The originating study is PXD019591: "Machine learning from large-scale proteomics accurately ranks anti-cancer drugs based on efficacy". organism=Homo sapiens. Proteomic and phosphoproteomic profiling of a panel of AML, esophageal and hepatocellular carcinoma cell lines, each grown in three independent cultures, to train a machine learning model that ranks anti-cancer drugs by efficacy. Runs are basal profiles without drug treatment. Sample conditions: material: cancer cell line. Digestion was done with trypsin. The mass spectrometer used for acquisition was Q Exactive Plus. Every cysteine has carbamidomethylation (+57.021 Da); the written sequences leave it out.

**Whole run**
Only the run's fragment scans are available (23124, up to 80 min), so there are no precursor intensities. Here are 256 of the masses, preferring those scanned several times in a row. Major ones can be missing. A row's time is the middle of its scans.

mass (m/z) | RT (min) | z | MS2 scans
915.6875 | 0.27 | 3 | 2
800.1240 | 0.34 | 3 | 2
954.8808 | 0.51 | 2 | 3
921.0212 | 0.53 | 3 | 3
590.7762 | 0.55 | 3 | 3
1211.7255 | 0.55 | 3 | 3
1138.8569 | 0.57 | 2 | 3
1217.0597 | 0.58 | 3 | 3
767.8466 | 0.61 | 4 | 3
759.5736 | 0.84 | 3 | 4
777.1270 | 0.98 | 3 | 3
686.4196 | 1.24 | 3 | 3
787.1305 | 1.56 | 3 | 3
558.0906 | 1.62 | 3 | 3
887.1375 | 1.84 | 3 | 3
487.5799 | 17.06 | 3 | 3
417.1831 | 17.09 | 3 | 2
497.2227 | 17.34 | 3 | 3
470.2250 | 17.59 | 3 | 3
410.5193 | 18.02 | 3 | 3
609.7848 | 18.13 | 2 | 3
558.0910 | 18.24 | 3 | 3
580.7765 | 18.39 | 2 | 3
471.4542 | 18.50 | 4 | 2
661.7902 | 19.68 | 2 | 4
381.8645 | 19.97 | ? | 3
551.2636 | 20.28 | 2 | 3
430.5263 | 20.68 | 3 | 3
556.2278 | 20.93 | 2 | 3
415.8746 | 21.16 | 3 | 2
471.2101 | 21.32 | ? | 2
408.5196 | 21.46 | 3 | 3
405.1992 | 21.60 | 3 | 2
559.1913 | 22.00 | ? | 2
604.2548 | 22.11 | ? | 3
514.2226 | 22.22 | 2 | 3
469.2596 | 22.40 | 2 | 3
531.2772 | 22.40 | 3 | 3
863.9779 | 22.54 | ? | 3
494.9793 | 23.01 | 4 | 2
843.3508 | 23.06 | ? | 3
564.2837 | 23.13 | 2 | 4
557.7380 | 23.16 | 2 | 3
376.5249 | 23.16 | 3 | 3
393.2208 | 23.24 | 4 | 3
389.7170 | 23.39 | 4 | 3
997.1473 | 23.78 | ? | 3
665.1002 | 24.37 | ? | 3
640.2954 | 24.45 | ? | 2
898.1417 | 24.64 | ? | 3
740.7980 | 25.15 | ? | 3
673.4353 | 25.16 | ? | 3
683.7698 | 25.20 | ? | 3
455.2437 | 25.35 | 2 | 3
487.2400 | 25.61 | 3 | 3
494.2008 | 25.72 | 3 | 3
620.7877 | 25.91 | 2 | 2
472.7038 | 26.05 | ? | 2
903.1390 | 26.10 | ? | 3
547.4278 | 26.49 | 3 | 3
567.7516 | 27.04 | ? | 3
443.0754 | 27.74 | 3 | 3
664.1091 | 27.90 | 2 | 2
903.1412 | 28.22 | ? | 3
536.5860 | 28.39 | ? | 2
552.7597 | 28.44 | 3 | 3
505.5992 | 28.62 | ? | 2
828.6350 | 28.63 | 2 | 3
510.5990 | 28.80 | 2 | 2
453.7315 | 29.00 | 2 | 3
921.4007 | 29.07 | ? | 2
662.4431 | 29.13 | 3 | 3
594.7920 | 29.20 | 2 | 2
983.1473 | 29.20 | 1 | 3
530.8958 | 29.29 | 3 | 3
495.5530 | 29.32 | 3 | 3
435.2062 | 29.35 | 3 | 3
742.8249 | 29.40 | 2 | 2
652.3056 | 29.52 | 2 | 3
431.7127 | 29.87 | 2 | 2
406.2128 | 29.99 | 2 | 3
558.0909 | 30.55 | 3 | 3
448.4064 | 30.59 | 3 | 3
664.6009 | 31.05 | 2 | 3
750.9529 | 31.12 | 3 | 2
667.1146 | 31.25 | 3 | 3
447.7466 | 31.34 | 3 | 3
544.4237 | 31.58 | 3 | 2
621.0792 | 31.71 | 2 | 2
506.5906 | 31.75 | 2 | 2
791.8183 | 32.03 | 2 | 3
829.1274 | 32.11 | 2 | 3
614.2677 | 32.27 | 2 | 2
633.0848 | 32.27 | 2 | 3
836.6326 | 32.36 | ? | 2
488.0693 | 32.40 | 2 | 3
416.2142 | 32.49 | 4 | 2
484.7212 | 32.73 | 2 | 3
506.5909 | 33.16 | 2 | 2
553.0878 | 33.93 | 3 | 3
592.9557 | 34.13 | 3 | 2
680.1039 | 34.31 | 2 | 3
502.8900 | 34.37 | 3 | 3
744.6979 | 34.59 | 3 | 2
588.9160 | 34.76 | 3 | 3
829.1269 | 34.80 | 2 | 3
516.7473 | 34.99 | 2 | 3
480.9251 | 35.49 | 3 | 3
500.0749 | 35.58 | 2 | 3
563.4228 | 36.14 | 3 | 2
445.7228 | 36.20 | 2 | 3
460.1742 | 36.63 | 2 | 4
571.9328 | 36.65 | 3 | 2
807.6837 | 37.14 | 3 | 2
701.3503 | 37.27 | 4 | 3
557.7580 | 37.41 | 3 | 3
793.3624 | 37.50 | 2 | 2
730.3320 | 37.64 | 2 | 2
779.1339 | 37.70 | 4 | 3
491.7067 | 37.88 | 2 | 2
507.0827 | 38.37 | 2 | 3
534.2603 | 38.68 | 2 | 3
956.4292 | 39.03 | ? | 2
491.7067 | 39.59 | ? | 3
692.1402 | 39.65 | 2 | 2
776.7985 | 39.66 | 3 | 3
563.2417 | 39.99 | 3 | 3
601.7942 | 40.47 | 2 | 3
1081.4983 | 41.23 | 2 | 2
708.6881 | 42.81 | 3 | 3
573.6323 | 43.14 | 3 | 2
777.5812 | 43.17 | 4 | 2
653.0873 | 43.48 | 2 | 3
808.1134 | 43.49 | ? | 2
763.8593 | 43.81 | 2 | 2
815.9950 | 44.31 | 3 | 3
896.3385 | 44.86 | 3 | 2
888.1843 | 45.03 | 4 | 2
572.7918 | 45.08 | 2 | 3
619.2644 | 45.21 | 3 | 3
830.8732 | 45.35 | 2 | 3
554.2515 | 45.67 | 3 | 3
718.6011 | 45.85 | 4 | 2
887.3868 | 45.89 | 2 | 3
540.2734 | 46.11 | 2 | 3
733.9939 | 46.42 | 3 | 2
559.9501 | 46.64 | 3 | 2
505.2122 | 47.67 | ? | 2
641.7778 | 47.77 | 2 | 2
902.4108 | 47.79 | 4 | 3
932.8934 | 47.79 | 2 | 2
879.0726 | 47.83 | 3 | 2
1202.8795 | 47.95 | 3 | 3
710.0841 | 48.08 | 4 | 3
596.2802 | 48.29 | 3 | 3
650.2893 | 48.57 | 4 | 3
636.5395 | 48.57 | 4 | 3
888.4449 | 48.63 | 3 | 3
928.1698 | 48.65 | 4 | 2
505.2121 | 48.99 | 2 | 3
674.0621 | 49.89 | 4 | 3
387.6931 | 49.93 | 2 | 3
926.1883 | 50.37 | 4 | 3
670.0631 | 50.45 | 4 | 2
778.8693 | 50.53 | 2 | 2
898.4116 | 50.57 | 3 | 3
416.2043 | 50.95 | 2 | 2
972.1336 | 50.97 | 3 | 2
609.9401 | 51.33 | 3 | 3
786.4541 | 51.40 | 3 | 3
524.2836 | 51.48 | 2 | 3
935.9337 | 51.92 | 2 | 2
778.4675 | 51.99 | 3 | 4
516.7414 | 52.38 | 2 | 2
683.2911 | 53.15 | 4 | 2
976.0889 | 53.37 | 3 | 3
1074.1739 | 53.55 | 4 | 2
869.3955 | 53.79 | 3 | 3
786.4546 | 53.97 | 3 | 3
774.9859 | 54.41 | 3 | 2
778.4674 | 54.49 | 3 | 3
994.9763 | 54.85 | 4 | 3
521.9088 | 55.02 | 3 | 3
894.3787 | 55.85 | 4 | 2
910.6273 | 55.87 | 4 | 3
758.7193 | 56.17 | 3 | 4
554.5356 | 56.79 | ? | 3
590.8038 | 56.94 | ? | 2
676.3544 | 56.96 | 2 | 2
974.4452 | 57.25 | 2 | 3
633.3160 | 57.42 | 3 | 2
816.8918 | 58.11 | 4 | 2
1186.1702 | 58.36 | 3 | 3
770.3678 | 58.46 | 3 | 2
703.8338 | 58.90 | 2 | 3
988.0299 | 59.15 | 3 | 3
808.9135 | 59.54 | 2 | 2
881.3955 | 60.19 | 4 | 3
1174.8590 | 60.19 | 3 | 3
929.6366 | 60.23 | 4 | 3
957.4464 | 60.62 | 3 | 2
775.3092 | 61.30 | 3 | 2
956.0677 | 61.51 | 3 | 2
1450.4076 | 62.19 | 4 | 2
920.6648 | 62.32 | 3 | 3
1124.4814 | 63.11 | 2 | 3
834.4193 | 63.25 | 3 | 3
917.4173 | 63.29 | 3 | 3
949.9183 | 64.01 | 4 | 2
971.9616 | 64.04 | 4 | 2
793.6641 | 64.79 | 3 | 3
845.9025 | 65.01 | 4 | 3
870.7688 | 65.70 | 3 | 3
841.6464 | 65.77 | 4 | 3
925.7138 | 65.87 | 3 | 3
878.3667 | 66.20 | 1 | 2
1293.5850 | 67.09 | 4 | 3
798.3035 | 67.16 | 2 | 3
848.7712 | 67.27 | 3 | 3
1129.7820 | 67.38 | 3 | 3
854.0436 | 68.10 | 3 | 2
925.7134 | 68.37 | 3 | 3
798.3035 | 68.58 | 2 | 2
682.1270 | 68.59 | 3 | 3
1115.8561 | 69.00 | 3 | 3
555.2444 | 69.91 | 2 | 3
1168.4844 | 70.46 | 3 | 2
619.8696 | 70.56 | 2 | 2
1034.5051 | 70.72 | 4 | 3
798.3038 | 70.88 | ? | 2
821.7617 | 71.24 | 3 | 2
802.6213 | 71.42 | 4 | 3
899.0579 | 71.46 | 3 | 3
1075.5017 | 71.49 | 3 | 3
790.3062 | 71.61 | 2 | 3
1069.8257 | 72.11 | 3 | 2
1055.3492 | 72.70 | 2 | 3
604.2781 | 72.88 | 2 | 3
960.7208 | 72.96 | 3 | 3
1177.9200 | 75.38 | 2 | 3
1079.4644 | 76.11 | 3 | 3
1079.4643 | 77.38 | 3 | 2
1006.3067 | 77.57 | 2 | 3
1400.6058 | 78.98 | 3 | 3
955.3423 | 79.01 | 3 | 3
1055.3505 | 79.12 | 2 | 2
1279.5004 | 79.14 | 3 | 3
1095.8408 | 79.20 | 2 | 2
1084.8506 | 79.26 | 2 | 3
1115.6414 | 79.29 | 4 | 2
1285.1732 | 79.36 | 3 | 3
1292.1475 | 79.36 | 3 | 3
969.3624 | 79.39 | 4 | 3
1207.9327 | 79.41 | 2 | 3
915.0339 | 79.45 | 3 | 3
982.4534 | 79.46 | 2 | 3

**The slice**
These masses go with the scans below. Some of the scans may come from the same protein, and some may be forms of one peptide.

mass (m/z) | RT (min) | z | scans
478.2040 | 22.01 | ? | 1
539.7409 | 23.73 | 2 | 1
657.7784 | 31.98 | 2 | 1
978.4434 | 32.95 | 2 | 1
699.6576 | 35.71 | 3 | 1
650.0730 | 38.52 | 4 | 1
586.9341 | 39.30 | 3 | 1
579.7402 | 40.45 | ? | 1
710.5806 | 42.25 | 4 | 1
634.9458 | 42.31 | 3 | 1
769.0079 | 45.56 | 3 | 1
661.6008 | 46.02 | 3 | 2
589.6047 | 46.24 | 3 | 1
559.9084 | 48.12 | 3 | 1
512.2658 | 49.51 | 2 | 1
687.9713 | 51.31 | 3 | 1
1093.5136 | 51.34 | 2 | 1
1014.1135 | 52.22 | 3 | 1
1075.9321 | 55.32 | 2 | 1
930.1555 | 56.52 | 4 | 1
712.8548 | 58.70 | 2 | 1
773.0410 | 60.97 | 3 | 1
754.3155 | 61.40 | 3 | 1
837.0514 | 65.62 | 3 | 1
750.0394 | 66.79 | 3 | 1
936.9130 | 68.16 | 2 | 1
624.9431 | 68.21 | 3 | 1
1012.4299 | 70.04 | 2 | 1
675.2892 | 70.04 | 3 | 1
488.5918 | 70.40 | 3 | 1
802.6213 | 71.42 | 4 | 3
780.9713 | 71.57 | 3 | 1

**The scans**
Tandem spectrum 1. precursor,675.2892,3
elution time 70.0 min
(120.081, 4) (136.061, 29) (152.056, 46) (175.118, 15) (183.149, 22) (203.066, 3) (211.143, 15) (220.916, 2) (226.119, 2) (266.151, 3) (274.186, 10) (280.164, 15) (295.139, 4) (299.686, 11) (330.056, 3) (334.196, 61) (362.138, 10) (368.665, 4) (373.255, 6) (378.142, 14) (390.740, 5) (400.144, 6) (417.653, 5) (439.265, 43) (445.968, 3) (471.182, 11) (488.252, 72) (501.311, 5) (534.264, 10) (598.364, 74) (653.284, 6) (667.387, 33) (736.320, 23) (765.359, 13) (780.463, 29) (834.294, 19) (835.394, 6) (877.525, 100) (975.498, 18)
Possible peptides:
- SDS(+79.97)QAS(+79.97)LTVPLS(+79.97)PQVVR, 0.55
- SDS(+79.97)QASLT(+79.97)VPLS(+79.97)PQVVR, 0.25
- S(+79.97)DSQAS(+79.97)LTVPLS(+79.97)PQVVR, 0.05
- SDSQAS(+79.97)LT(+79.97)VPLS(+79.97)PQVVR, 0.05
Too few site-determining ions to place the modification firmly.
Source protein: Guanine nucleotide exchange protein SMCR8 (SMCR8, Q8TEV9)
Assignments, assuming the first: y8-H3PO4 = 877.525 | y5 = 598.364 | y8(2+) = 488.252 | y6-H3PO4(2+) = 334.196 | y8-H3PO4(2+) = 439.265 | y6-H3PO4 = 667.387 | y7-H3PO4 = 780.463 | internal-PL-CO = 183.149 | y8 = 975.498 | internal-PL = 211.143 | y1 = 175.118 | internal-PLS(+79.97) = 378.142 | y6 = 765.359 | b5-H3PO4 = 471.182 | y5(2+) = 299.686 | y2 = 274.186 | y3 = 373.255 | b4-H3PO4 = 400.144 | y4 = 501.311 | y7-H3PO4(2+) = 390.740 | b2 = 203.066 | internal-PQ = 226.119

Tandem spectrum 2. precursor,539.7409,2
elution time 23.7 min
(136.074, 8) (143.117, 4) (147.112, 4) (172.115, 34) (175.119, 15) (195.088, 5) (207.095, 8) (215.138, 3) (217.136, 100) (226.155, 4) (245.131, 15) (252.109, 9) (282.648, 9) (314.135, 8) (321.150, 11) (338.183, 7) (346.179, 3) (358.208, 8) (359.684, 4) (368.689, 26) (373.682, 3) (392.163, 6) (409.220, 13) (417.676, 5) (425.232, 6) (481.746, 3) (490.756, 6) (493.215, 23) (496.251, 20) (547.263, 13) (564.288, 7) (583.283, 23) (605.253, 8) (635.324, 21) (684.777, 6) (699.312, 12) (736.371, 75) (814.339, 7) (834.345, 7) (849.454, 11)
Possible peptides: no confident match

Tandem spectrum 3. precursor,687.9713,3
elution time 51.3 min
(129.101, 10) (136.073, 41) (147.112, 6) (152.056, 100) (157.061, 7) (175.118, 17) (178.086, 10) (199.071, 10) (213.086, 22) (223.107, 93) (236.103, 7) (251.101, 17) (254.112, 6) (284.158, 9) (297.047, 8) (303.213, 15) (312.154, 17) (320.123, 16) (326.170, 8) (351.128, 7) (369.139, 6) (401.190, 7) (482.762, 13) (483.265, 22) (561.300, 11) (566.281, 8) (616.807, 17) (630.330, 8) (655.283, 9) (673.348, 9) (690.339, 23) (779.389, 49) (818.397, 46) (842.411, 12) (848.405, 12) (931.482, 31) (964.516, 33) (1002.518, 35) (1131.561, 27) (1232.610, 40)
Possible peptides:
- SYSSPDIT(+79.97)Q(+0.98)AIQEEEKR, 0.90
Source protein: Ubiquitin carboxyl-terminal hydrolase 8 (USP8, P40818)
Assignments: a2 = 223.107 | y6 = 818.397 | imm(Y) = 136.073 | y8 = 1002.518 | y7 = 931.482 | y9 = 1131.561 | y5 = 690.339 | internal-PD = 213.086 | y1 = 175.118 | b2 = 251.101 | b3-H2O = 320.123 | y2 = 303.213 | y4 = 561.300 | internal-PDI = 326.170 | y9(2+) = 566.281 | y6-NH3(2+) = 401.190

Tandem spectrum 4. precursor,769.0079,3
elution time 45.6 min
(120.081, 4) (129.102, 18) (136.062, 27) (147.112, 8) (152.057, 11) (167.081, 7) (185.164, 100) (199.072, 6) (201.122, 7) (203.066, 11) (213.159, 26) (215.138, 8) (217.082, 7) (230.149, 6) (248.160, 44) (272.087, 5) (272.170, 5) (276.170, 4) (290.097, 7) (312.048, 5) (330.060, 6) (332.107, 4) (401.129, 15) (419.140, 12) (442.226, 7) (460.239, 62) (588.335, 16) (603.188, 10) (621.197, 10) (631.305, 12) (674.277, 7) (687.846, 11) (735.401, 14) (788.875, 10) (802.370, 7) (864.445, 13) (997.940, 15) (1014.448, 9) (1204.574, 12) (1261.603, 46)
Possible peptides:
- VISDSESDIGGS(+79.97)DVEFKPDTK, 0.99
Source protein: DNA mismatch repair protein Msh6 (MSH6, P52701)
Assignments: a2 = 185.164 | y4 = 460.239 | y12-H3PO4 = 1261.603 | y2 = 248.160 | b2 = 213.159 | y1-H2O = 129.102 | y5 = 588.335 | y19-H3PO4(2+) = 997.940 | y6 = 735.401 | y7 = 864.445 | y11-H3PO4 = 1204.574 | internal-SDSE = 419.140 | y13-H3PO4(2+) = 687.846 | internal-SD = 203.066 | y15-H3PO4(2+) = 788.875 | y1 = 147.112 | y4-H2O = 442.226 | internal-IS = 201.122 | internal-SE = 217.082 | internal-SDS = 290.097 | internal-SE-H2O = 199.072 | y2-H2O = 230.149 | internal-SDS-H2O = 272.087 | internal-FK = 276.170 | imm(F) = 120.081 | internal-DSE = 332.107

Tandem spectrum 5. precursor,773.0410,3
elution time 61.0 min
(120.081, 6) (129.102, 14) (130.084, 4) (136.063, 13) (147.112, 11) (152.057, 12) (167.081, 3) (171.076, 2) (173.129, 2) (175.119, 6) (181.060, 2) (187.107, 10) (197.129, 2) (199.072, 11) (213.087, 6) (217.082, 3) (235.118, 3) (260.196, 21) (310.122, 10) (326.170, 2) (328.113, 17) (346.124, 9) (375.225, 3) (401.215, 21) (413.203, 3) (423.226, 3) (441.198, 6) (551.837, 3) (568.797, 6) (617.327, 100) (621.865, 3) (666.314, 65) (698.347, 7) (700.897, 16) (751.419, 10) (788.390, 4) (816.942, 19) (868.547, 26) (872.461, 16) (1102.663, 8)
Possible peptides:
- ESELQMTSAAS(+79.97)PHPGLLLDLK, 0.95
Source protein: Zinc finger protein 106 (ZNF106, Q9H2Y7)
Assignments: y8 = 868.547 | y2 = 260.196 | y16-H3PO4(2+) = 816.942 | b3-H2O = 328.113 | y14-H3PO4(2+) = 700.897 | y1-H2O = 129.102 | y1 = 147.112 | b2-H2O = 199.072 | y15-H3PO4(2+) = 751.419 | b3 = 346.124 | y10 = 1102.663 | b4-H2O = 441.198 | y1-NH3 = 130.084 | y10(2+) = 551.837 | y12-H3PO4(2+) = 621.865 | y3 = 375.225 | b2 = 217.082

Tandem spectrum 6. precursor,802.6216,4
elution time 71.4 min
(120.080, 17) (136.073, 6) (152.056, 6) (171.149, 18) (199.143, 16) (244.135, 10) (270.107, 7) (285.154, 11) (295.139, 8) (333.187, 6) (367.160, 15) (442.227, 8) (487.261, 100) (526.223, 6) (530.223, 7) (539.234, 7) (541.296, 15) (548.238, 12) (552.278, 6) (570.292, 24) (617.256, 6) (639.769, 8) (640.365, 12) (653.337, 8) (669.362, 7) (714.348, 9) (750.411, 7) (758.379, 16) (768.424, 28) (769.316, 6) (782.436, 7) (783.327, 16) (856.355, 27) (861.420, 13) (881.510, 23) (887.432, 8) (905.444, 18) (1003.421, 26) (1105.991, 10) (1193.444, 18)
Possible peptides:
- VVLGDGVQLPPGDYSTT(+79.97)PGGTLFSTT(+79.97)PGGTR, 0.45
- VVLGDGVQLPPGDYS(+79.97)TTPGGTLFSTT(+79.97)PGGTR, 0.20
- VVLGDGVQLPPGDYST(+79.97)TPGGTLFSTT(+79.97)PGGTR, 0.10
- VVLGDGVQLPPGDY(+79.97)STTPGGTLFSTT(+79.97)PGGTR, 0.05
Too few site-determining ions to place the modification firmly.
Source protein: Eukaryotic translation initiation factor 4E-binding protein 1 (EIF4EBP1, Q13541), if the peptide is right
Assignments, assuming the first: y5 = 487.261 | b8 = 768.424 | y8 = 856.355 | y9 = 1003.421 | y6-H3PO4 = 570.292 | b9 = 881.510 | a2 = 171.149 | y9-H3PO4 = 905.444 | imm(F) = 120.080 | b2 = 199.143 | y8-H3PO4 = 758.379 | internal-PPGD = 367.160 | b6 = 541.296 | b7 = 640.365 | internal-GVQ = 285.154 | y5(2+) = 244.135 | b8-H2O = 750.411 | internal-PPGDY = 530.223 | internal-PGD = 270.107 | y3 = 333.187 | imm(Y) = 136.073 | y7 = 769.316 | internal-PPGDYS = 617.256

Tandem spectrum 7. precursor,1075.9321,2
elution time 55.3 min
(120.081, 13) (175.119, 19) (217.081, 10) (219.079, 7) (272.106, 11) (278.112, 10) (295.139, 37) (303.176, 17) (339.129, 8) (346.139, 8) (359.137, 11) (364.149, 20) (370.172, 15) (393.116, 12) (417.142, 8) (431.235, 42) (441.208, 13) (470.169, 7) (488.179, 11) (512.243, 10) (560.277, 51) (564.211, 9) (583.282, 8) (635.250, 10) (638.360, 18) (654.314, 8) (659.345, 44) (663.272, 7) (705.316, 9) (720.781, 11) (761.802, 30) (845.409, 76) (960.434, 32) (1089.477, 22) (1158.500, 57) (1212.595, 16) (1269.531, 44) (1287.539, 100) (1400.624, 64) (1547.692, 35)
Possible peptides:
- ASMSEFLES(+79.97)EDGEVEQQR, 0.99
Source protein: Polycomb protein SUZ12 (SUZ12, Q15022)
Assignments: y11-H3PO4 = 1287.539 | y7 = 845.409 | y12-H3PO4 = 1400.624 | y10-H3PO4 = 1158.500 | y4 = 560.277 | y5 = 659.345 | y3 = 431.235 | y13-H3PO4 = 1547.692 | y8 = 960.434 | y9 = 1089.477 | internal-SEF = 364.149 | y1 = 175.119 | y2 = 303.176 | imm(F) = 120.081 | b5-H2O = 488.179 | b3-H2O = 272.106 | b4-H2O = 359.137 | b6-H2O = 635.250 | internal-SE = 217.081 | internal-SEF-H2O = 346.139 | internal-SM = 219.079

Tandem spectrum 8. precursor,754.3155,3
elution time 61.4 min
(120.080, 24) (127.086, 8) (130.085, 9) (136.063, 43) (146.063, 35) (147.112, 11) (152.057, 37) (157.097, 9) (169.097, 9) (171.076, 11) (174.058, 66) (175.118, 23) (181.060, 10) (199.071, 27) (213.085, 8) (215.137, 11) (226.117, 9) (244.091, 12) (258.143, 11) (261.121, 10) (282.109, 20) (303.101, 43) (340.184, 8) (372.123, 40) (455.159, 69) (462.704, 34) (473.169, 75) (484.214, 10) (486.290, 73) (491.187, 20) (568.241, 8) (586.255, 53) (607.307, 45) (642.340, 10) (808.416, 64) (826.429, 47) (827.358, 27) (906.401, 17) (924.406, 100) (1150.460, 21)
Possible peptides:
- (+42.01)-MESTLSASNMQDPSSS(+79.97)PLEK, 0.75
- (+42.01)-MESTLSASNMQDPSS(+79.97)SPLEK, 0.15
Too few site-determining ions to place the modification firmly.
Source protein: Scm-like with four MBT domains protein 2 (SFMBT2, Q5VUG0)
Assignments, assuming the first: y8 = 924.406 | b4-H2O = 473.169 | y4 = 486.290 | b1 = 174.058 | b5-H2O = 586.255 | y8-H3PO4 = 826.429 | b2 = 303.101 | b3-H2O = 372.123 | a1 = 146.063 | y8(2+) = 462.704 | y7 = 827.358 | y10-NH3 = 1150.460 | b4 = 491.187 | y8-H2O = 906.401 | internal-QD = 244.091 | internal-TL = 215.137 | y1 = 147.112 | y2-H2O = 258.143 | y6-H3PO4 = 642.340 | y1-NH3 = 130.085 | internal-PLE = 340.184 | internal-DP = 213.085

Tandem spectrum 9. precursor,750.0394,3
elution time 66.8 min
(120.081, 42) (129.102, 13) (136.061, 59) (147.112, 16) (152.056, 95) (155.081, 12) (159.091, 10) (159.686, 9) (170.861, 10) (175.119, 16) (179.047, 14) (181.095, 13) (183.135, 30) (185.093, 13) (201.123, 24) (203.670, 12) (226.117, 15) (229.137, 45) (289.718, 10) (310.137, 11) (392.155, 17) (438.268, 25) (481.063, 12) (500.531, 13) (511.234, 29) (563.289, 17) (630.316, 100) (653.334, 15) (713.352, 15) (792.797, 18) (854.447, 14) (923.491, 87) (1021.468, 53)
Possible peptides: unknown

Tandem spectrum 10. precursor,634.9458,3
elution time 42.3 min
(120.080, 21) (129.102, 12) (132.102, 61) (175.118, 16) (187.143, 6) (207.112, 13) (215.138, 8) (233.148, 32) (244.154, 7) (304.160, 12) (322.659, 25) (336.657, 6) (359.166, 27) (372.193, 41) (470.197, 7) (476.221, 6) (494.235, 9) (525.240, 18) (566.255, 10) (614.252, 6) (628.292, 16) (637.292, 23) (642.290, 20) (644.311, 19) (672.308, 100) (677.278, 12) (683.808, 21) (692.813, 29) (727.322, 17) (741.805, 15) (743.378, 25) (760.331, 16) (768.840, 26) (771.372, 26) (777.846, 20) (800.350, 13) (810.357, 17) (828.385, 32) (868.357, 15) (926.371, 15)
Possible peptides:
- DSRPS(+79.97)FVGSSSGHTSTTL, 0.95
Source protein: C-X-C chemokine receptor type 2 (CXCR2, P25025)
Assignments: b6-H3PO4 = 672.308 | y1 = 132.102 | y2 = 233.148 | b8-H3PO4 = 828.385 | b14-H3PO4(2+) = 692.813 | b3 = 359.166 | b7-H3PO4 = 771.372 | imm(F) = 120.080 | b13-H3PO4(2+) = 642.290 | b5-H3PO4 = 525.240 | b14(2+) = 741.805 | b8 = 926.371 | y2-H2O = 215.138 | b6-H3PO4(2+) = 336.657

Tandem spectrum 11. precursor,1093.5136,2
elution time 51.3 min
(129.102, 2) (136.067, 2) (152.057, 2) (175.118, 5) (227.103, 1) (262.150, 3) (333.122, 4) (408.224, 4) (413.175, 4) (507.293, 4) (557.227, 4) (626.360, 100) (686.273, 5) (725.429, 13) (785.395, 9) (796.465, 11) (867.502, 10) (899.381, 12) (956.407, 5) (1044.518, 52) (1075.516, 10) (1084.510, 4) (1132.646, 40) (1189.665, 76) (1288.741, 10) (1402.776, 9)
Possible peptides:
- AASGGSGS(+79.97)ENVGPPAAAVPGPLSR, 0.35
- AASGGS(+79.97)GSENVGPPAAAVPGPLSR, 0.35
- AAS(+79.97)GGSGSENVGPPAAAVPGPLSR, 0.20
Too few site-determining ions to place the modification firmly.
Source protein: Isoform 2 of Serine/threonine-protein kinase TAO2 (TAOK2, Q9UL54-2)
Assignments, assuming the first: y6 = 626.360 | y13 = 1189.665 | p-H3PO4(2+) = 1044.518 | y12 = 1132.646 | y7 = 725.429 | b11-H3PO4 = 899.381 | y8 = 796.465 | y9 = 867.502 | y14 = 1288.741 | y15 = 1402.776 | b12-H3PO4 = 956.407 | y1 = 175.118 | b9-H3PO4 = 686.273 | internal-PPAAAV = 507.293 | p-H2O(2+) = 1084.510 | b8-H3PO4 = 557.227 | internal-PPAAA = 408.224 | b6-H2O = 413.175 | y2 = 262.150

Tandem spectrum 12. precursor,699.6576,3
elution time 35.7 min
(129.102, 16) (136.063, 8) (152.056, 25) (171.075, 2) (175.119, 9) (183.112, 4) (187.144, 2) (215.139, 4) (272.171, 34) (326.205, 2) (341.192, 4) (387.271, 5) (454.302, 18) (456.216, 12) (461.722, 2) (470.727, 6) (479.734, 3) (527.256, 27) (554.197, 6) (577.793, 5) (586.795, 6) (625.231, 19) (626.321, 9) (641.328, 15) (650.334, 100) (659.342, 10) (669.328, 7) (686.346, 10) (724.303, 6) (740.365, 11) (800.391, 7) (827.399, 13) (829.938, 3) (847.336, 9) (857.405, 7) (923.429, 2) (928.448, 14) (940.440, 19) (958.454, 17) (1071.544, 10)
Possible peptides:
- KGTENGVNGTLTSNVADS(+79.97)PR, 0.99
Source protein: Translocating chain-associated membrane protein 1 (TRAM1, Q15629)
Assignments: y2 = 272.171 | y5-H3PO4 = 527.256 | b10-H2O = 940.440 | y5 = 625.231 | b10 = 958.454 | y9-H3PO4 = 928.448 | y8-H3PO4 = 827.399 | y4-H3PO4 = 456.216 | y7-H3PO4 = 740.365 | b11 = 1071.544 | b7 = 686.346 | y1 = 175.119 | y6-H3PO4 = 626.321 | b9 = 857.405 | b7-NH3 = 669.328 | b8 = 800.391 | b12(2+) = 586.795 | y6 = 724.303 | y4 = 554.197 | b10-H2O(2+) = 470.727 | b12-H2O(2+) = 577.793 | y3-H3PO4 = 341.192 | internal-TL = 215.139 | b10(2+) = 479.734 | internal-TL-CO = 187.144

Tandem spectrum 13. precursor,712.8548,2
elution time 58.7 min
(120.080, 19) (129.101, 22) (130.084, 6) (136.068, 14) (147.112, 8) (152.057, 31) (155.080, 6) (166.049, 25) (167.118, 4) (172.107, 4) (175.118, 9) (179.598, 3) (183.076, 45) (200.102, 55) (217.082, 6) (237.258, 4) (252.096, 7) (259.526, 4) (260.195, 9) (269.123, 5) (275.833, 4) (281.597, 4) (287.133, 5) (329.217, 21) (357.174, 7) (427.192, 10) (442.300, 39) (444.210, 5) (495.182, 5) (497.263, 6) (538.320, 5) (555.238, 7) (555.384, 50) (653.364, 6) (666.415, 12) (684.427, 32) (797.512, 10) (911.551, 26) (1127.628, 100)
Possible peptides:
- AQSENLELLS(+79.97)LK, 0.99
Source protein: Hyccin (HYCC1, Q9BYI3)
Assignments: y10-H3PO4 = 1127.628 | b2 = 200.102 | y5-H3PO4 = 555.384 | b2-NH3 = 183.076 | y4-H3PO4 = 442.300 | y6-H3PO4 = 684.427 | y8-H3PO4 = 911.551 | y1-H2O = 129.101 | y3-H3PO4 = 329.217 | y7-H3PO4 = 797.512 | y3 = 427.192 | y2 = 260.195 | y1 = 147.112 | internal-ENL = 357.174 | y5 = 653.364 | y1-NH3 = 130.084 | internal-SE = 217.082 | b3 = 287.133 | b3-H2O = 269.123 | internal-SENL = 444.210 | a2 = 172.107

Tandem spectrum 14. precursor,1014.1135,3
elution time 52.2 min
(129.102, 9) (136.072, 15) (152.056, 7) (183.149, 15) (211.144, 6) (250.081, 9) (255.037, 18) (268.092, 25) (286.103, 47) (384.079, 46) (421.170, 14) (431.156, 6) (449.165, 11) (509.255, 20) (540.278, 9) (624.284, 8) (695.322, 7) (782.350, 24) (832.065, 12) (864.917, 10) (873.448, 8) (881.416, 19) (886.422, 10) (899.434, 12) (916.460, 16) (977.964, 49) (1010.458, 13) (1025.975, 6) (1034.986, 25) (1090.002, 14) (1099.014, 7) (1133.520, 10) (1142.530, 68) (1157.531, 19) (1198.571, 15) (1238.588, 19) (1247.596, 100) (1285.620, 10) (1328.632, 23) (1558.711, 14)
Possible peptides:
- SS(+79.97)EYPISQNPEGLSADKFEVSADSSTSK, 0.75
- S(+79.97)SEYPISQNPEGLSADKFEVSADSSTSK, 0.25
Too few site-determining ions to place the modification firmly.
Source protein: Breast cancer type 1 susceptibility protein (BRCA1, P38398)
Assignments, assuming the first: y24(2+) = 1247.596 | y22(2+) = 1142.530 | y19(2+) = 977.964 | b3-H3PO4 = 286.103 | b3 = 384.079 | y20(2+) = 1034.986 | y8 = 782.350 | y5 = 509.255 | y11 = 1157.531 | y24-H2O(2+) = 1238.588 | y9 = 881.416 | b2 = 255.037 | internal-PI-CO = 183.149 | y21-H2O(2+) = 1090.002 | y15 = 1558.711 | y10 = 1010.458 | b4-H3PO4 = 449.165 | y17(2+) = 864.917 | y12 = 1285.620 | y25(3+) = 886.422 | y22-H2O(2+) = 1133.520 | y1-H2O = 129.102 | internal-PISQN = 540.278 | y6 = 624.284 | y21(2+) = 1099.014 | y7 = 695.322 | internal-PI = 211.144 | y20-H2O(2+) = 1025.975

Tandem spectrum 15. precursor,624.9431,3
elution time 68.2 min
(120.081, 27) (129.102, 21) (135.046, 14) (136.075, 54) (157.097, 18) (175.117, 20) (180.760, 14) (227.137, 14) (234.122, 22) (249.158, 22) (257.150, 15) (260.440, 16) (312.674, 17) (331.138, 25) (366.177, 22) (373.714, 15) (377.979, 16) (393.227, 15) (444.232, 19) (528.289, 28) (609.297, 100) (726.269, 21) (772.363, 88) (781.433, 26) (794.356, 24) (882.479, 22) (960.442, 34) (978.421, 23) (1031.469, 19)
Possible peptides:
- NFS(+79.97)INSVASTYSEFAR, 0.75
- NFSINS(+79.97)VASTYSEFAR, 0.20
Too few site-determining ions to place the modification firmly.
Source protein: a variant or close relative of Protein regulator of cytokinesis 1 (PRC1, O43663)
Assignments, assuming the first: y5 = 609.297 | y6 = 772.363 | imm(Y) = 136.075 | y8 = 960.442 | imm(F) = 120.081 | b3-H3PO4 = 331.138 | a2 = 234.122 | y1 = 175.117 | y9 = 1031.469 | b4-H3PO4 = 444.232 | y3 = 393.227

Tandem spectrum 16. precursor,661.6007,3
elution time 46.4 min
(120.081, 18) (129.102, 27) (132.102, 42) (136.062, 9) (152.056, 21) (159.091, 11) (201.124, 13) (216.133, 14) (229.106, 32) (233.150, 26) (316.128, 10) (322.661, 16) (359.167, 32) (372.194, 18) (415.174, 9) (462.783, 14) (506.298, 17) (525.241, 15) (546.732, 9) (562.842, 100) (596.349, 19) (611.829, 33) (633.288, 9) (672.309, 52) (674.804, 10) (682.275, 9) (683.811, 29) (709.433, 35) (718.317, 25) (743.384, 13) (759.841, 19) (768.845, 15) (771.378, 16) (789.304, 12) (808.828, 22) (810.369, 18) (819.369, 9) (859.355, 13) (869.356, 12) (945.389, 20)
Possible peptides:
- DSRPS(+79.97)FVGSSS(+79.97)GHTSTTL, 0.25
- DSRPS(+79.97)FVGS(+79.97)SSGHTSTTL, 0.25
- DSRPS(+79.97)FVGSS(+79.97)SGHTSTTL, 0.25
Too few site-determining ions to place the modification firmly.
Source protein: C-X-C chemokine receptor type 2 (CXCR2, P25025), if the peptide is right
Assignments, assuming the first: b6-H3PO4 = 672.309 | y1 = 132.102 | b3 = 359.167 | y2 = 233.150 | imm(F) = 120.081 | b7-H3PO4 = 771.378 | b5-H3PO4 = 525.241 | b7 = 869.356 | b13-H3PO4(2+) = 682.275

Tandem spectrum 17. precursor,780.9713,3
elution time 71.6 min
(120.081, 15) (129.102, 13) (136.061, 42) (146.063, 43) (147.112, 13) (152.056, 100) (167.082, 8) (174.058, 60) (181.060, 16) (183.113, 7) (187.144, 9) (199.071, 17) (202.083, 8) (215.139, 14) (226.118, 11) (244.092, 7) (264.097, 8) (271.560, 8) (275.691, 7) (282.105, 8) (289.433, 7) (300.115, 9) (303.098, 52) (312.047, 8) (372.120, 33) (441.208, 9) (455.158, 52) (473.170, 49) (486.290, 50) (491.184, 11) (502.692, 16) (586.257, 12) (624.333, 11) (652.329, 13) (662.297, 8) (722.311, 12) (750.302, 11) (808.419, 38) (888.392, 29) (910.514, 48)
Possible peptides:
- (+42.01)-MESTLSASNMQDPSS(+79.97)S(+79.97)PLEK, 0.50
- (+42.01)-MESTLSASNMQDPS(+79.97)SS(+79.97)PLEK, 0.30
- (+42.01)-MESTLSASNMQDPS(+79.97)S(+79.97)SPLEK, 0.05
Too few site-determining ions to place the modification firmly.
Source protein: Scm-like with four MBT domains protein 2 (SFMBT2, Q5VUG0)
Assignments, assuming the first: b1 = 174.058 | b2 = 303.098 | y4 = 486.290 | b4-H2O = 473.170 | a1 = 146.063 | b3-H2O = 372.120 | y8(2+) = 502.692 | y1 = 147.112 | y1-H2O = 129.102 | b5-H2O = 586.257 | y6-H3PO4 = 722.311 | b4 = 491.184

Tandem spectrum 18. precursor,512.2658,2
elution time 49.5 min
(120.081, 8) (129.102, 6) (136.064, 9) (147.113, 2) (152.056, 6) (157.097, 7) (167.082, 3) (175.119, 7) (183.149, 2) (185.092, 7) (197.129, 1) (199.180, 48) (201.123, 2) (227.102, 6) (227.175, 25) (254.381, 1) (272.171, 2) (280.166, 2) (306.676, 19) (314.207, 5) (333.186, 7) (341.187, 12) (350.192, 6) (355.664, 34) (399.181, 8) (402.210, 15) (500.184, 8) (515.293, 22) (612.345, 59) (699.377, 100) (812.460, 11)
Possible peptides:
- LLSPLS(+79.97)SAR, 0.90
- LLSPLSS(+79.97)AR, 0.05
Too few site-determining ions to place the modification firmly.
Source protein: Isoform 2 of Ribonucleoprotein PTB-binding 1 (RAVER1, Q8IY67-2)
Assignments, assuming the first: y7-H3PO4 = 699.377 | y6-H3PO4 = 612.345 | a2 = 199.180 | y6(2+) = 355.664 | b2 = 227.175 | y5-H3PO4 = 515.293 | y6-H3PO4(2+) = 306.676 | y4-H3PO4 = 402.210 | y8-H3PO4 = 812.460 | y7(2+) = 399.181 | y4 = 500.184 | internal-SP-CO = 157.097 | y1 = 175.119 | internal-SP = 185.092 | y3 = 333.186 | y7-H3PO4(2+) = 350.192 | b3 = 314.207 | internal-SP-H2O = 167.082 | internal-LS = 201.123

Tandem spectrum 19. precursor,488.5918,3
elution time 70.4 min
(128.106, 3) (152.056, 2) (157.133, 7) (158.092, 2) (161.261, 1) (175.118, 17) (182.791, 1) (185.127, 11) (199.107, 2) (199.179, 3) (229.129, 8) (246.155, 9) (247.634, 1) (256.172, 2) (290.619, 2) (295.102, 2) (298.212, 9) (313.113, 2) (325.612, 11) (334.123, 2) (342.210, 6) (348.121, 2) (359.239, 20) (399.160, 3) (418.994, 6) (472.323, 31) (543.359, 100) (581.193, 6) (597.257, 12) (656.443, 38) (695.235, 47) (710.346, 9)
Possible peptides:
- TPS(+79.97)SQNLLALLAR, 0.55
- TPSS(+79.97)QNLLALLAR, 0.25
- T(+79.97)PSSQNLLALLAR, 0.15
Too few site-determining ions to place the modification firmly.
Source protein: Serine/threonine-protein kinase ULK1 (ULK1, O75385)
Assignments, assuming the first: y5 = 543.359 | b6 = 695.235 | y6 = 656.443 | y4 = 472.323 | y3 = 359.239 | y1 = 175.118 | b6-H3PO4 = 597.257 | internal-LA = 185.127 | internal-LLA = 298.212 | y2 = 246.155 | b7-H3PO4 = 710.346 | y2-NH3 = 229.129 | internal-LA-CO = 157.133 | y3-NH3 = 342.210 | b5 = 581.193 | y1-NH3 = 158.092 | b2 = 199.107

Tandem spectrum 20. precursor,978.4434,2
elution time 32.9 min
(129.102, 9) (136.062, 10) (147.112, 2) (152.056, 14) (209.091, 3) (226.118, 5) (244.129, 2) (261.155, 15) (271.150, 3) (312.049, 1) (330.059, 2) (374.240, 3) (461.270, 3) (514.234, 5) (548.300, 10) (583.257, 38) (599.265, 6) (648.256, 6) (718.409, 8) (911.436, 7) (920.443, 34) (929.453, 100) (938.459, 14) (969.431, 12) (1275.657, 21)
Possible peptides:
- NRENS(+79.97)PSSQSAGLSSINK, 0.98
Source protein: Zinc finger protein 106 (ZNF106, Q9H2Y7)
Assignments: p-H3PO4(2+) = 929.453 | b5-H3PO4 = 583.257 | y13 = 1275.657 | y2 = 261.155 | p-H2O(2+) = 969.431 | y5 = 548.300 | y1-H2O = 129.102 | y7 = 718.409 | b12(2+) = 648.256 | b12-H3PO4(2+) = 599.265 | b4 = 514.234 | y3 = 374.240 | y4 = 461.270 | b2 = 271.150 | y2-NH3 = 244.129 | y1 = 147.112

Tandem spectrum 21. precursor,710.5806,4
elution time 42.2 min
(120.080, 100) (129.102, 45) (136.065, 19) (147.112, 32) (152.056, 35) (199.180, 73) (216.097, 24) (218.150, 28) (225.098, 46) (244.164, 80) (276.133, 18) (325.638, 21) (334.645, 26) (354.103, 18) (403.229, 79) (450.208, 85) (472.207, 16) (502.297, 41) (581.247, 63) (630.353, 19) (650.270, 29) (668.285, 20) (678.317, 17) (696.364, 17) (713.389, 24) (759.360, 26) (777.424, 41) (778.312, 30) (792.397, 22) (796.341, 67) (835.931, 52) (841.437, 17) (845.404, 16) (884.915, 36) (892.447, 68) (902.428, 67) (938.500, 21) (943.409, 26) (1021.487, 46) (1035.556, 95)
Possible peptides:
- HSPQMSQFQSLTHQS(+79.97)PPQQNVQPK, 0.80
- HSPQMSQFQS(+79.97)LTHQSPPQQNVQPK, 0.10
- HSPQMSQFQSLT(+79.97)HQSPPQQNVQPK, 0.05
Too few site-determining ions to place the modification firmly.
Source protein: Bromodomain-containing protein 4 (BRD4, O60885)
Assignments, assuming the first: imm(F) = 120.080 | y9 = 1035.556 | b4 = 450.208 | y2 = 244.164 | b7 = 796.341 | b5 = 581.247 | y15-H3PO4(2+) = 835.931 | b2 = 225.098 | y1-H2O = 129.102 | y15(2+) = 884.915 | y1 = 147.112 | b6-H2O = 650.270 | b8 = 943.409 | b6(2+) = 334.645 | y6 = 713.389 | internal-SQ = 216.097 | b6-H2O(2+) = 325.638 | y8 = 938.500 | b6 = 668.285 | internal-QF = 276.133 | y6-NH3 = 696.364 | b8(2+) = 472.207

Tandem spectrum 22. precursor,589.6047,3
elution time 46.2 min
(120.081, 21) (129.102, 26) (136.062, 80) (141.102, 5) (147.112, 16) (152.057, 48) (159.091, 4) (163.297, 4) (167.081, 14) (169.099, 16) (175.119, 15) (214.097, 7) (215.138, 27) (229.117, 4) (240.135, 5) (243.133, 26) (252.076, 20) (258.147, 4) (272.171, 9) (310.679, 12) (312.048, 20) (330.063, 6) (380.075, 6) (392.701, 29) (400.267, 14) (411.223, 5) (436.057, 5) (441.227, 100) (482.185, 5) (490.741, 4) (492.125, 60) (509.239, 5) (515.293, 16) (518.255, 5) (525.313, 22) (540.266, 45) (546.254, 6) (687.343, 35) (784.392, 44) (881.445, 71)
Possible peptides:
- LEVS(+79.97)FTEPPGDDKPR, 0.90
- LEVSFT(+79.97)EPPGDDKPR, 0.10
Too few site-determining ions to place the modification firmly.
Source protein: Ankyrin repeat domain-containing protein 11 (ANKRD11, Q6UB99)
Assignments, assuming the first: y8(2+) = 441.227 | y8 = 881.445 | y7 = 784.392 | y6 = 687.343 | y7(2+) = 392.701 | a2 = 215.138 | b2 = 243.133 | imm(F) = 120.081 | y4 = 515.293 | y1 = 175.119 | y3 = 400.267 | y2 = 272.171 | internal-PPGDD = 482.185 | b4-H3PO4 = 411.223 | y4(2+) = 258.147 | internal-EV = 229.117

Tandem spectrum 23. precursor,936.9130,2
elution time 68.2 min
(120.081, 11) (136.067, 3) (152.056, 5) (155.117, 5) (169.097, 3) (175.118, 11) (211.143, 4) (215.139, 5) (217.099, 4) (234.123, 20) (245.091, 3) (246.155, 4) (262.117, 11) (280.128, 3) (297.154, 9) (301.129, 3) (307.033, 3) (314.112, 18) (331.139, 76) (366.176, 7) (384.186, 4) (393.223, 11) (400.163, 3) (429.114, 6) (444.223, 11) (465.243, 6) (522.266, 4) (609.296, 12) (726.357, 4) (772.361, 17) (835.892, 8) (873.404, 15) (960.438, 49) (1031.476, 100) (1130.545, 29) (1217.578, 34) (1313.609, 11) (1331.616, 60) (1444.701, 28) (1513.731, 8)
Possible peptides:
- NFS(+79.97)INSVASTYSEFAR, 0.99
Source protein: a variant or close relative of Protein regulator of cytokinesis 1 (PRC1, O43663)
Assignments: y9 = 1031.476 | b3-H3PO4 = 331.139 | y12 = 1331.616 | y8 = 960.438 | y11 = 1217.578 | y10 = 1130.545 | y13 = 1444.701 | a2 = 234.123 | y6 = 772.361 | y7 = 873.404 | y5 = 609.296 | imm(F) = 120.081 | b2 = 262.117 | y12-H2O = 1313.609 | y3 = 393.223 | b4-H3PO4 = 444.223 | y1 = 175.118 | y14-H3PO4 = 1513.731 | b3 = 429.114 | y4 = 522.266 | y2 = 246.155 | b2-NH3 = 245.091

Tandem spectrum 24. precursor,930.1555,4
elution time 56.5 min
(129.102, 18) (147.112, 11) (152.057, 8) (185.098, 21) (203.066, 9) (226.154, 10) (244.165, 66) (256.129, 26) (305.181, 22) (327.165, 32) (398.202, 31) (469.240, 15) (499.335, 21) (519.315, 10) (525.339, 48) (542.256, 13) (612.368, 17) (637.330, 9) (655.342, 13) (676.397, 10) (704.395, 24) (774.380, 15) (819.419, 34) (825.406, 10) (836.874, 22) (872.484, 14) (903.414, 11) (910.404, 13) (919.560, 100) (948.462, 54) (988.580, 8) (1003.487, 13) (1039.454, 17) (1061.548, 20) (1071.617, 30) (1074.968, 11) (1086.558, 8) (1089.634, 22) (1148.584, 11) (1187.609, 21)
Possible peptides:
- SDSS(+79.97)EGFLQLPHQDSQDSSSVGSNSLEDGQTLGTK, 0.20
- SDS(+79.97)SEGFLQLPHQDSQDSSSVGSNSLEDGQTLGTK, 0.20
- SDSSEGFLQLPHQDSQDSSS(+79.97)VGSNSLEDGQTLGTK, 0.15
- SDSSEGFLQLPHQDSQDSSSVGS(+79.97)NSLEDGQTLGTK, 0.10
Too few site-determining ions to place the modification firmly.
Source protein: Girdin (CCDC88A, Q3V6T2), if the peptide is right
Assignments, assuming the first: y9 = 948.462 | y8 = 819.419 | y7 = 704.395 | y3 = 305.181 | y10 = 1061.548 | y1-H2O = 129.102 | y11 = 1148.584 | y1 = 147.112 | y5 = 519.315 | b2 = 203.066

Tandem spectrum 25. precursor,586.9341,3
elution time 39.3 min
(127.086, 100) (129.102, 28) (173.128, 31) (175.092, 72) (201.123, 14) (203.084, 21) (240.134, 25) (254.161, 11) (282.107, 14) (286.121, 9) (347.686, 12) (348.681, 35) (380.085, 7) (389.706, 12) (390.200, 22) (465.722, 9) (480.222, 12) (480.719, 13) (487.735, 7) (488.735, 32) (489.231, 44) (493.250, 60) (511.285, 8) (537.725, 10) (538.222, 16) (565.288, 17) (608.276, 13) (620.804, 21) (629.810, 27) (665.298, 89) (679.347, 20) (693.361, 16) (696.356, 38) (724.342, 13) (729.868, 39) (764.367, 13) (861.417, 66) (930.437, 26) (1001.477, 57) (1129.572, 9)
Possible peptides:
- AMTVEKAS(+79.97)PVGDGNFR, 0.99
Source protein: C2 domain-containing protein 5 (C2CD5, Q86YS7)
Assignments: y6 = 665.298 | a2 = 175.092 | y8 = 861.417 | y4 = 493.250 | y10-H3PO4 = 1001.477 | y14-H3PO4(2+) = 729.868 | internal-TV-CO = 173.128 | y12-H3PO4(2+) = 629.810 | y9-H3PO4 = 930.437 | b2 = 203.084 | y13-H3PO4(2+) = 679.347 | y11-H3PO4(2+) = 565.288 | internal-TV = 201.123 | y7 = 764.367 | y5 = 608.276 | y11-H3PO4 = 1129.572 | b3-H2O = 286.121 | y9-H3PO4(2+) = 465.722

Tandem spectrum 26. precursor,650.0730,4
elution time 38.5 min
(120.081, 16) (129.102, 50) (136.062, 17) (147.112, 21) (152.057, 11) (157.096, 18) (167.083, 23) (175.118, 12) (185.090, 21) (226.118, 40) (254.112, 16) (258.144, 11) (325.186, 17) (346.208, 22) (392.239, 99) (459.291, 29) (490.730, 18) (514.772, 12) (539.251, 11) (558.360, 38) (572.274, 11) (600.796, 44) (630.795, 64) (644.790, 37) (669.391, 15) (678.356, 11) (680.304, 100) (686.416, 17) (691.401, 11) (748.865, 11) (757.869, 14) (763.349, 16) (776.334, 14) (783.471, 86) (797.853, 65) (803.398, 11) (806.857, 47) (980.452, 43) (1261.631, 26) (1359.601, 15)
Possible peptides:
- TDSQSVRHS(+79.97)PIAPSSPSPQVLAQK, 0.30
- TDS(+79.97)QSVRHSPIAPSSPSPQVLAQK, 0.25
- T(+79.97)DSQSVRHSPIAPSSPSPQVLAQK, 0.20
- TDSQS(+79.97)VRHSPIAPSSPSPQVLAQK, 0.15
Too few site-determining ions to place the modification firmly.
Source protein: Inner centromere protein (INCENP, Q9NQS7)
Assignments, assuming the first: b12(2+) = 680.304 | y7(2+) = 392.239 | y7 = 783.471 | y1-H2O = 129.102 | b15-H2O(2+) = 806.857 | b9-H3PO4 = 980.452 | internal-PQ = 226.118 | y5 = 558.360 | b11(2+) = 644.790 | y4 = 459.291 | b12-H3PO4 = 1261.631 | internal-PS-H2O = 167.083 | y3 = 346.208 | internal-PS = 185.090 | y1 = 147.112 | internal-PS-CO = 157.096 | b9-H3PO4(2+) = 490.730 | y6 = 686.416 | internal-PQV = 325.186 | b12 = 1359.601 | y6-NH3 = 669.391 | y2-NH3 = 258.144 | b10-H3PO4(2+) = 539.251

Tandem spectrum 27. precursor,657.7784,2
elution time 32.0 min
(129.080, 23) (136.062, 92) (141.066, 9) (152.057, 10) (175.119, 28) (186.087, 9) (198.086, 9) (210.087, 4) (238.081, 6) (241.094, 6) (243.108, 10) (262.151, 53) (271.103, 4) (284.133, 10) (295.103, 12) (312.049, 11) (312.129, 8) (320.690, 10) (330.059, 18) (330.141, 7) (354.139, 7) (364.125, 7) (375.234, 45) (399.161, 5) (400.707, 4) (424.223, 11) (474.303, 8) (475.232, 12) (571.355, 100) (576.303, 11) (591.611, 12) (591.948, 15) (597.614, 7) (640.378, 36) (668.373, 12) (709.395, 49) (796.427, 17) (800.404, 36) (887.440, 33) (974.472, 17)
Possible peptides:
- AGGGSSCS(+79.97)PVLSR, 0.99
Source protein: Huntingtin (HTT, P42858)
Assignments: y5 = 571.355 | y2 = 262.151 | y3 = 375.234 | y7-H3PO4 = 800.404 | y6-H3PO4 = 640.378 | y8-H3PO4 = 887.440 | y1 = 175.119 | y9-H3PO4 = 974.472 | y6-H3PO4(2+) = 320.690 | b4 = 243.108 | b3 = 186.087 | b5-H2O = 312.129 | y4 = 474.303 | internal-S(+79.97)PV = 364.125 | b5 = 330.141 | b6-H2O = 399.161 | y7-H3PO4(2+) = 400.707

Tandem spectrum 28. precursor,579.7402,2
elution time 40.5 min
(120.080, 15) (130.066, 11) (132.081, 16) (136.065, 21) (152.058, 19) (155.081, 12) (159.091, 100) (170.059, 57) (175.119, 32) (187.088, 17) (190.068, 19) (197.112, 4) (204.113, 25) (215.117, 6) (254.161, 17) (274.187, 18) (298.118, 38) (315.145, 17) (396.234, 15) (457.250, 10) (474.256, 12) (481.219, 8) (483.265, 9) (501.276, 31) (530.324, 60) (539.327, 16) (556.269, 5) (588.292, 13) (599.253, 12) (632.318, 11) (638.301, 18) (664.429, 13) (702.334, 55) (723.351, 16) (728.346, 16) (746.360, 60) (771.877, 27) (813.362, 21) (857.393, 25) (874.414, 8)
Possible peptides:
- WQNMGTS(+79.97)VR, 0.75
- WQNMGT(+79.97)SVR, 0.20
Too few site-determining ions to place the modification firmly.
Source protein: Protein PIMREG (PIMREG, Q9BSJ6)
Assignments, assuming the first: imm(W) = 159.091 | y7-H3PO4 = 746.360 | b2-NH3 = 298.118 | y1 = 175.119 | y5-H3PO4 = 501.276 | y2 = 274.187 | b2 = 315.145 | y5 = 599.253 | y6-H3PO4 = 632.318 | y8-H3PO4 = 874.414

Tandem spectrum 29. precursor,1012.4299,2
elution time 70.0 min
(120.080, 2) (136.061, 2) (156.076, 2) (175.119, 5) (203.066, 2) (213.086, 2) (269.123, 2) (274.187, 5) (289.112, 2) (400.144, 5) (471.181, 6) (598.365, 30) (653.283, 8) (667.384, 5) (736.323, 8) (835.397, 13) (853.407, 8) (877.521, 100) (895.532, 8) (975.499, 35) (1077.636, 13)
Possible peptides:
- SDS(+79.97)QAS(+79.97)LTVPLS(+79.97)PQVVR, 0.90
- S(+79.97)DSQAS(+79.97)LTVPLS(+79.97)PQVVR, 0.05
Too few site-determining ions to place the modification firmly.
Source protein: Guanine nucleotide exchange protein SMCR8 (SMCR8, Q8TEV9)
Assignments, assuming the first: y8-H3PO4 = 877.521 | y8 = 975.499 | y5 = 598.365 | y10-H3PO4 = 1077.636 | b5-H3PO4 = 471.181 | y1 = 175.119 | y2 = 274.187 | b4-H3PO4 = 400.144 | y6-H3PO4 = 667.384 | b2 = 203.066

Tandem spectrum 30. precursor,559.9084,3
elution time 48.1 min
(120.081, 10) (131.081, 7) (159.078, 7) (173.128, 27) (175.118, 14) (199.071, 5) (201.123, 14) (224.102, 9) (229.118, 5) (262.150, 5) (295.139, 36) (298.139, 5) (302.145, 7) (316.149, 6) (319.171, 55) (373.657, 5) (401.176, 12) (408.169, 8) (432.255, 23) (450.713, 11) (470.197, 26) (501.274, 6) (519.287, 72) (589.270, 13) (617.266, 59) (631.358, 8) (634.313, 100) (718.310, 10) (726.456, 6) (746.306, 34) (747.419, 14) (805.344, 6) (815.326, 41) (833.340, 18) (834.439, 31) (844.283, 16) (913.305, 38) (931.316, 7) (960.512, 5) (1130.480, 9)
Possible peptides:
- REDS(+79.97)FESLDSLGSR, 0.99
Source protein: LIM domain only protein 7 (LMO7, Q8WWI1)
Assignments: y6 = 634.313 | y5 = 519.287 | b5-H3PO4 = 617.266 | y3 = 319.171 | b7-H2O = 913.305 | b6-H3PO4 = 746.306 | internal-SL-CO = 173.128 | b4-H3PO4 = 470.197 | y4 = 432.255 | b7-H3PO4 = 833.340 | b6 = 844.283 | internal-SL = 201.123 | y1 = 175.118 | b3 = 401.176 | imm(F) = 120.081 | b7 = 931.316 | y3-NH3 = 302.145 | y5-H2O = 501.274 | internal-SLD = 316.149 | b6-H3PO4(2+) = 373.657 | internal-LD = 229.118 | internal-SLD-H2O = 298.139 | y2 = 262.150

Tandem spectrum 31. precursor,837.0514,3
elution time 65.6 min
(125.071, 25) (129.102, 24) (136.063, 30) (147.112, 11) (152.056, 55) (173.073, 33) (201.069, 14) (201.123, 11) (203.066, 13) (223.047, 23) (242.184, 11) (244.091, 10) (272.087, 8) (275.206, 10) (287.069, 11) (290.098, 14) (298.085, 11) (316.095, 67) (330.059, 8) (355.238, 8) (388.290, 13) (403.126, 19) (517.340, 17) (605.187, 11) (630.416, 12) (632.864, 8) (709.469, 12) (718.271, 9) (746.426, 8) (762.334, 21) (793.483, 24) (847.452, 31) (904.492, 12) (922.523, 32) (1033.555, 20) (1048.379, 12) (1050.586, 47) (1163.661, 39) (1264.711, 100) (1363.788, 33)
Possible peptides:
- S(+79.97)MDSSDLSDGAVTLQEYLELKK, 0.95
Source protein: ARF GTPase-activating protein GIT1 (GIT1, Q9Y2X7)
Assignments: y10 = 1264.711 | b3-H3PO4 = 316.095 | y8 = 1050.586 | y9 = 1163.661 | y11 = 1363.788 | y7 = 922.523 | y15(2+) = 847.452 | y6 = 793.483 | y1-H2O = 129.102 | y8-NH3 = 1033.555 | b4-H3PO4 = 403.126 | y4 = 517.340 | b2-H3PO4 = 201.069 | internal-DSS = 290.098 | y3 = 388.290 | internal-DS = 203.066 | y5 = 630.416 | b11-H3PO4 = 1048.379 | internal-LS = 201.123 | y1 = 147.112 | internal-LK = 242.184 | b6-H3PO4 = 605.187 | internal-DGA = 244.091 | y2 = 275.206 | b7-H3PO4 = 718.271 | y10(2+) = 632.864 | y13(2+) = 746.426 | internal-DSS-H2O = 272.087

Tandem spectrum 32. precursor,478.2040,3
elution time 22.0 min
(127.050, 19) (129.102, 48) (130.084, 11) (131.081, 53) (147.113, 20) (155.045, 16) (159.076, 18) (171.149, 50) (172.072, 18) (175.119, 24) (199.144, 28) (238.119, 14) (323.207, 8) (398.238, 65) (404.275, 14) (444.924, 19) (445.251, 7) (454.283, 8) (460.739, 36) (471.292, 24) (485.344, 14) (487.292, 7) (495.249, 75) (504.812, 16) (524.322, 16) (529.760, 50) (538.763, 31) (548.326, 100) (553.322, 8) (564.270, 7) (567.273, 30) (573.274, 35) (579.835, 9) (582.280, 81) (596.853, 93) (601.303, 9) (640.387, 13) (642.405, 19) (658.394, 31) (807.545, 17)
Possible peptides:
- GNSSS(+79.97)YRGPGQSR, 0.90
- GNSS(+79.97)SYRGPGQSR, 0.05
Too few site-determining ions to place the modification firmly.
Source protein: YLP motif-containing protein 1 (YLPM1, P49750)
Assignments, assuming the first: y11-H3PO4(2+) = 582.280 | y9-H3PO4(2+) = 495.249 | y8(2+) = 460.739 | y10-H3PO4(2+) = 538.763 | y1 = 175.119 | b2 = 172.072 | b2-NH3 = 155.045 | y6 = 601.303

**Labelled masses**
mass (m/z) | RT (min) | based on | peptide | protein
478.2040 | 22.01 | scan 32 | GNSSS(+79.97)YRGPGQSR (site uncertain) | YLPM1
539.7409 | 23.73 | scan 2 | unknown | -
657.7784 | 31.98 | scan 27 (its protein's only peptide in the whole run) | AGGGSSCS(+79.97)PVLSR | HTT (rests on one peptide)
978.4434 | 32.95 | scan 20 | NRENS(+79.97)PSSQSAGLSSINK | ZNF106
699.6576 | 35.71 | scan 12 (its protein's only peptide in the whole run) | KGTENGVNGTLTSNVADS(+79.97)PR | TRAM1 (rests on one peptide)
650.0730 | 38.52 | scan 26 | TDSQSVRHS(+79.97)PIAPSSPSPQVLAQK (site uncertain) | INCENP
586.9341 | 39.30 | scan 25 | AMTVEKAS(+79.97)PVGDGNFR | C2CD5
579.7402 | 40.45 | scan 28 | WQNMGTS(+79.97)VR (site uncertain) | PIMREG
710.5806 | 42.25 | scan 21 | HSPQMSQFQSLTHQS(+79.97)PPQQNVQPK (site uncertain) | BRD4
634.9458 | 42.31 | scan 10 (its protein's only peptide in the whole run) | DSRPS(+79.97)FVGSSSGHTSTTL | CXCR2 (rests on one peptide)
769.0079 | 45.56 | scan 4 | VISDSESDIGGS(+79.97)DVEFKPDTK | MSH6
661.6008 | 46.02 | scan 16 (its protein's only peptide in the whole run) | DSRPS(+79.97)FVGSSS(+79.97)GHTSTTL (only a guess) | CXCR2, if the peptide is right (rests on one peptide)
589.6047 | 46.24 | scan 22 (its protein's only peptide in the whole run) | LEVS(+79.97)FTEPPGDDKPR (site uncertain) | ANKRD11 (rests on one peptide)
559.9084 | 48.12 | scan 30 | REDS(+79.97)FESLDSLGSR | LMO7
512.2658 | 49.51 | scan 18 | LLSPLS(+79.97)SAR (site uncertain) | RAVER1
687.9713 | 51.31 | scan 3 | SYSSPDIT(+79.97)Q(+0.98)AIQEEEKR | USP8
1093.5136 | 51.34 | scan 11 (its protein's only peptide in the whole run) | AASGGSGS(+79.97)ENVGPPAAAVPGPLSR (site uncertain) | TAOK2 (rests on one peptide)
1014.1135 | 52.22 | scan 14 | SS(+79.97)EYPISQNPEGLSADKFEVSADSSTSK (site uncertain) | BRCA1
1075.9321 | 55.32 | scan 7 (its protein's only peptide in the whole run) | ASMSEFLES(+79.97)EDGEVEQQR | SUZ12 (rests on one peptide)
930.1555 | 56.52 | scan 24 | SDSS(+79.97)EGFLQLPHQDSQDSSSVGSNSLEDGQTLGTK (only a guess) | CCDC88A, if the peptide is right
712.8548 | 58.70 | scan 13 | AQSENLELLS(+79.97)LK | HYCC1
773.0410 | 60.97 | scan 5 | ESELQMTSAAS(+79.97)PHPGLLLDLK | ZNF106
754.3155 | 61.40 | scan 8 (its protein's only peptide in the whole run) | (+42.01)-MESTLSASNMQDPSSS(+79.97)PLEK (site uncertain) | SFMBT2 (rests on one peptide)
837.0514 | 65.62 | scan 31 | S(+79.97)MDSSDLSDGAVTLQEYLELKK | GIT1
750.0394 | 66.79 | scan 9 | unknown | -
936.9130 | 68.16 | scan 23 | NFS(+79.97)INSVASTYSEFAR | a variant or close relative of PRC1
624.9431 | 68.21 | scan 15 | NFS(+79.97)INSVASTYSEFAR (site uncertain) | a variant or close relative of PRC1
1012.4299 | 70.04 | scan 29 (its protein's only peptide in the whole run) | SDS(+79.97)QAS(+79.97)LTVPLS(+79.97)PQVVR (site uncertain) | SMCR8 (rests on one peptide)
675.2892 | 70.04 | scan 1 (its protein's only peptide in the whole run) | SDS(+79.97)QAS(+79.97)LTVPLS(+79.97)PQVVR (site uncertain) | SMCR8 (rests on one peptide)
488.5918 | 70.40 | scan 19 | TPS(+79.97)SQNLLALLAR (site uncertain) | ULK1
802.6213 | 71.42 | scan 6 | VVLGDGVQLPPGDYSTT(+79.97)PGGTLFSTT(+79.97)PGGTR (only a guess) | EIF4EBP1, if the peptide is right
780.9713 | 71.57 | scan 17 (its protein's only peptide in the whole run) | (+42.01)-MESTLSASNMQDPSS(+79.97)S(+79.97)PLEK (site uncertain) | SFMBT2 (rests on one peptide)

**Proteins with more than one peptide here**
- Scans 5 and 20: 2 peptides of Zinc finger protein 106 (ZNF106, Q9H2Y7). These scans cover residues 651-671 and 1275-1292 of its 1883 residues.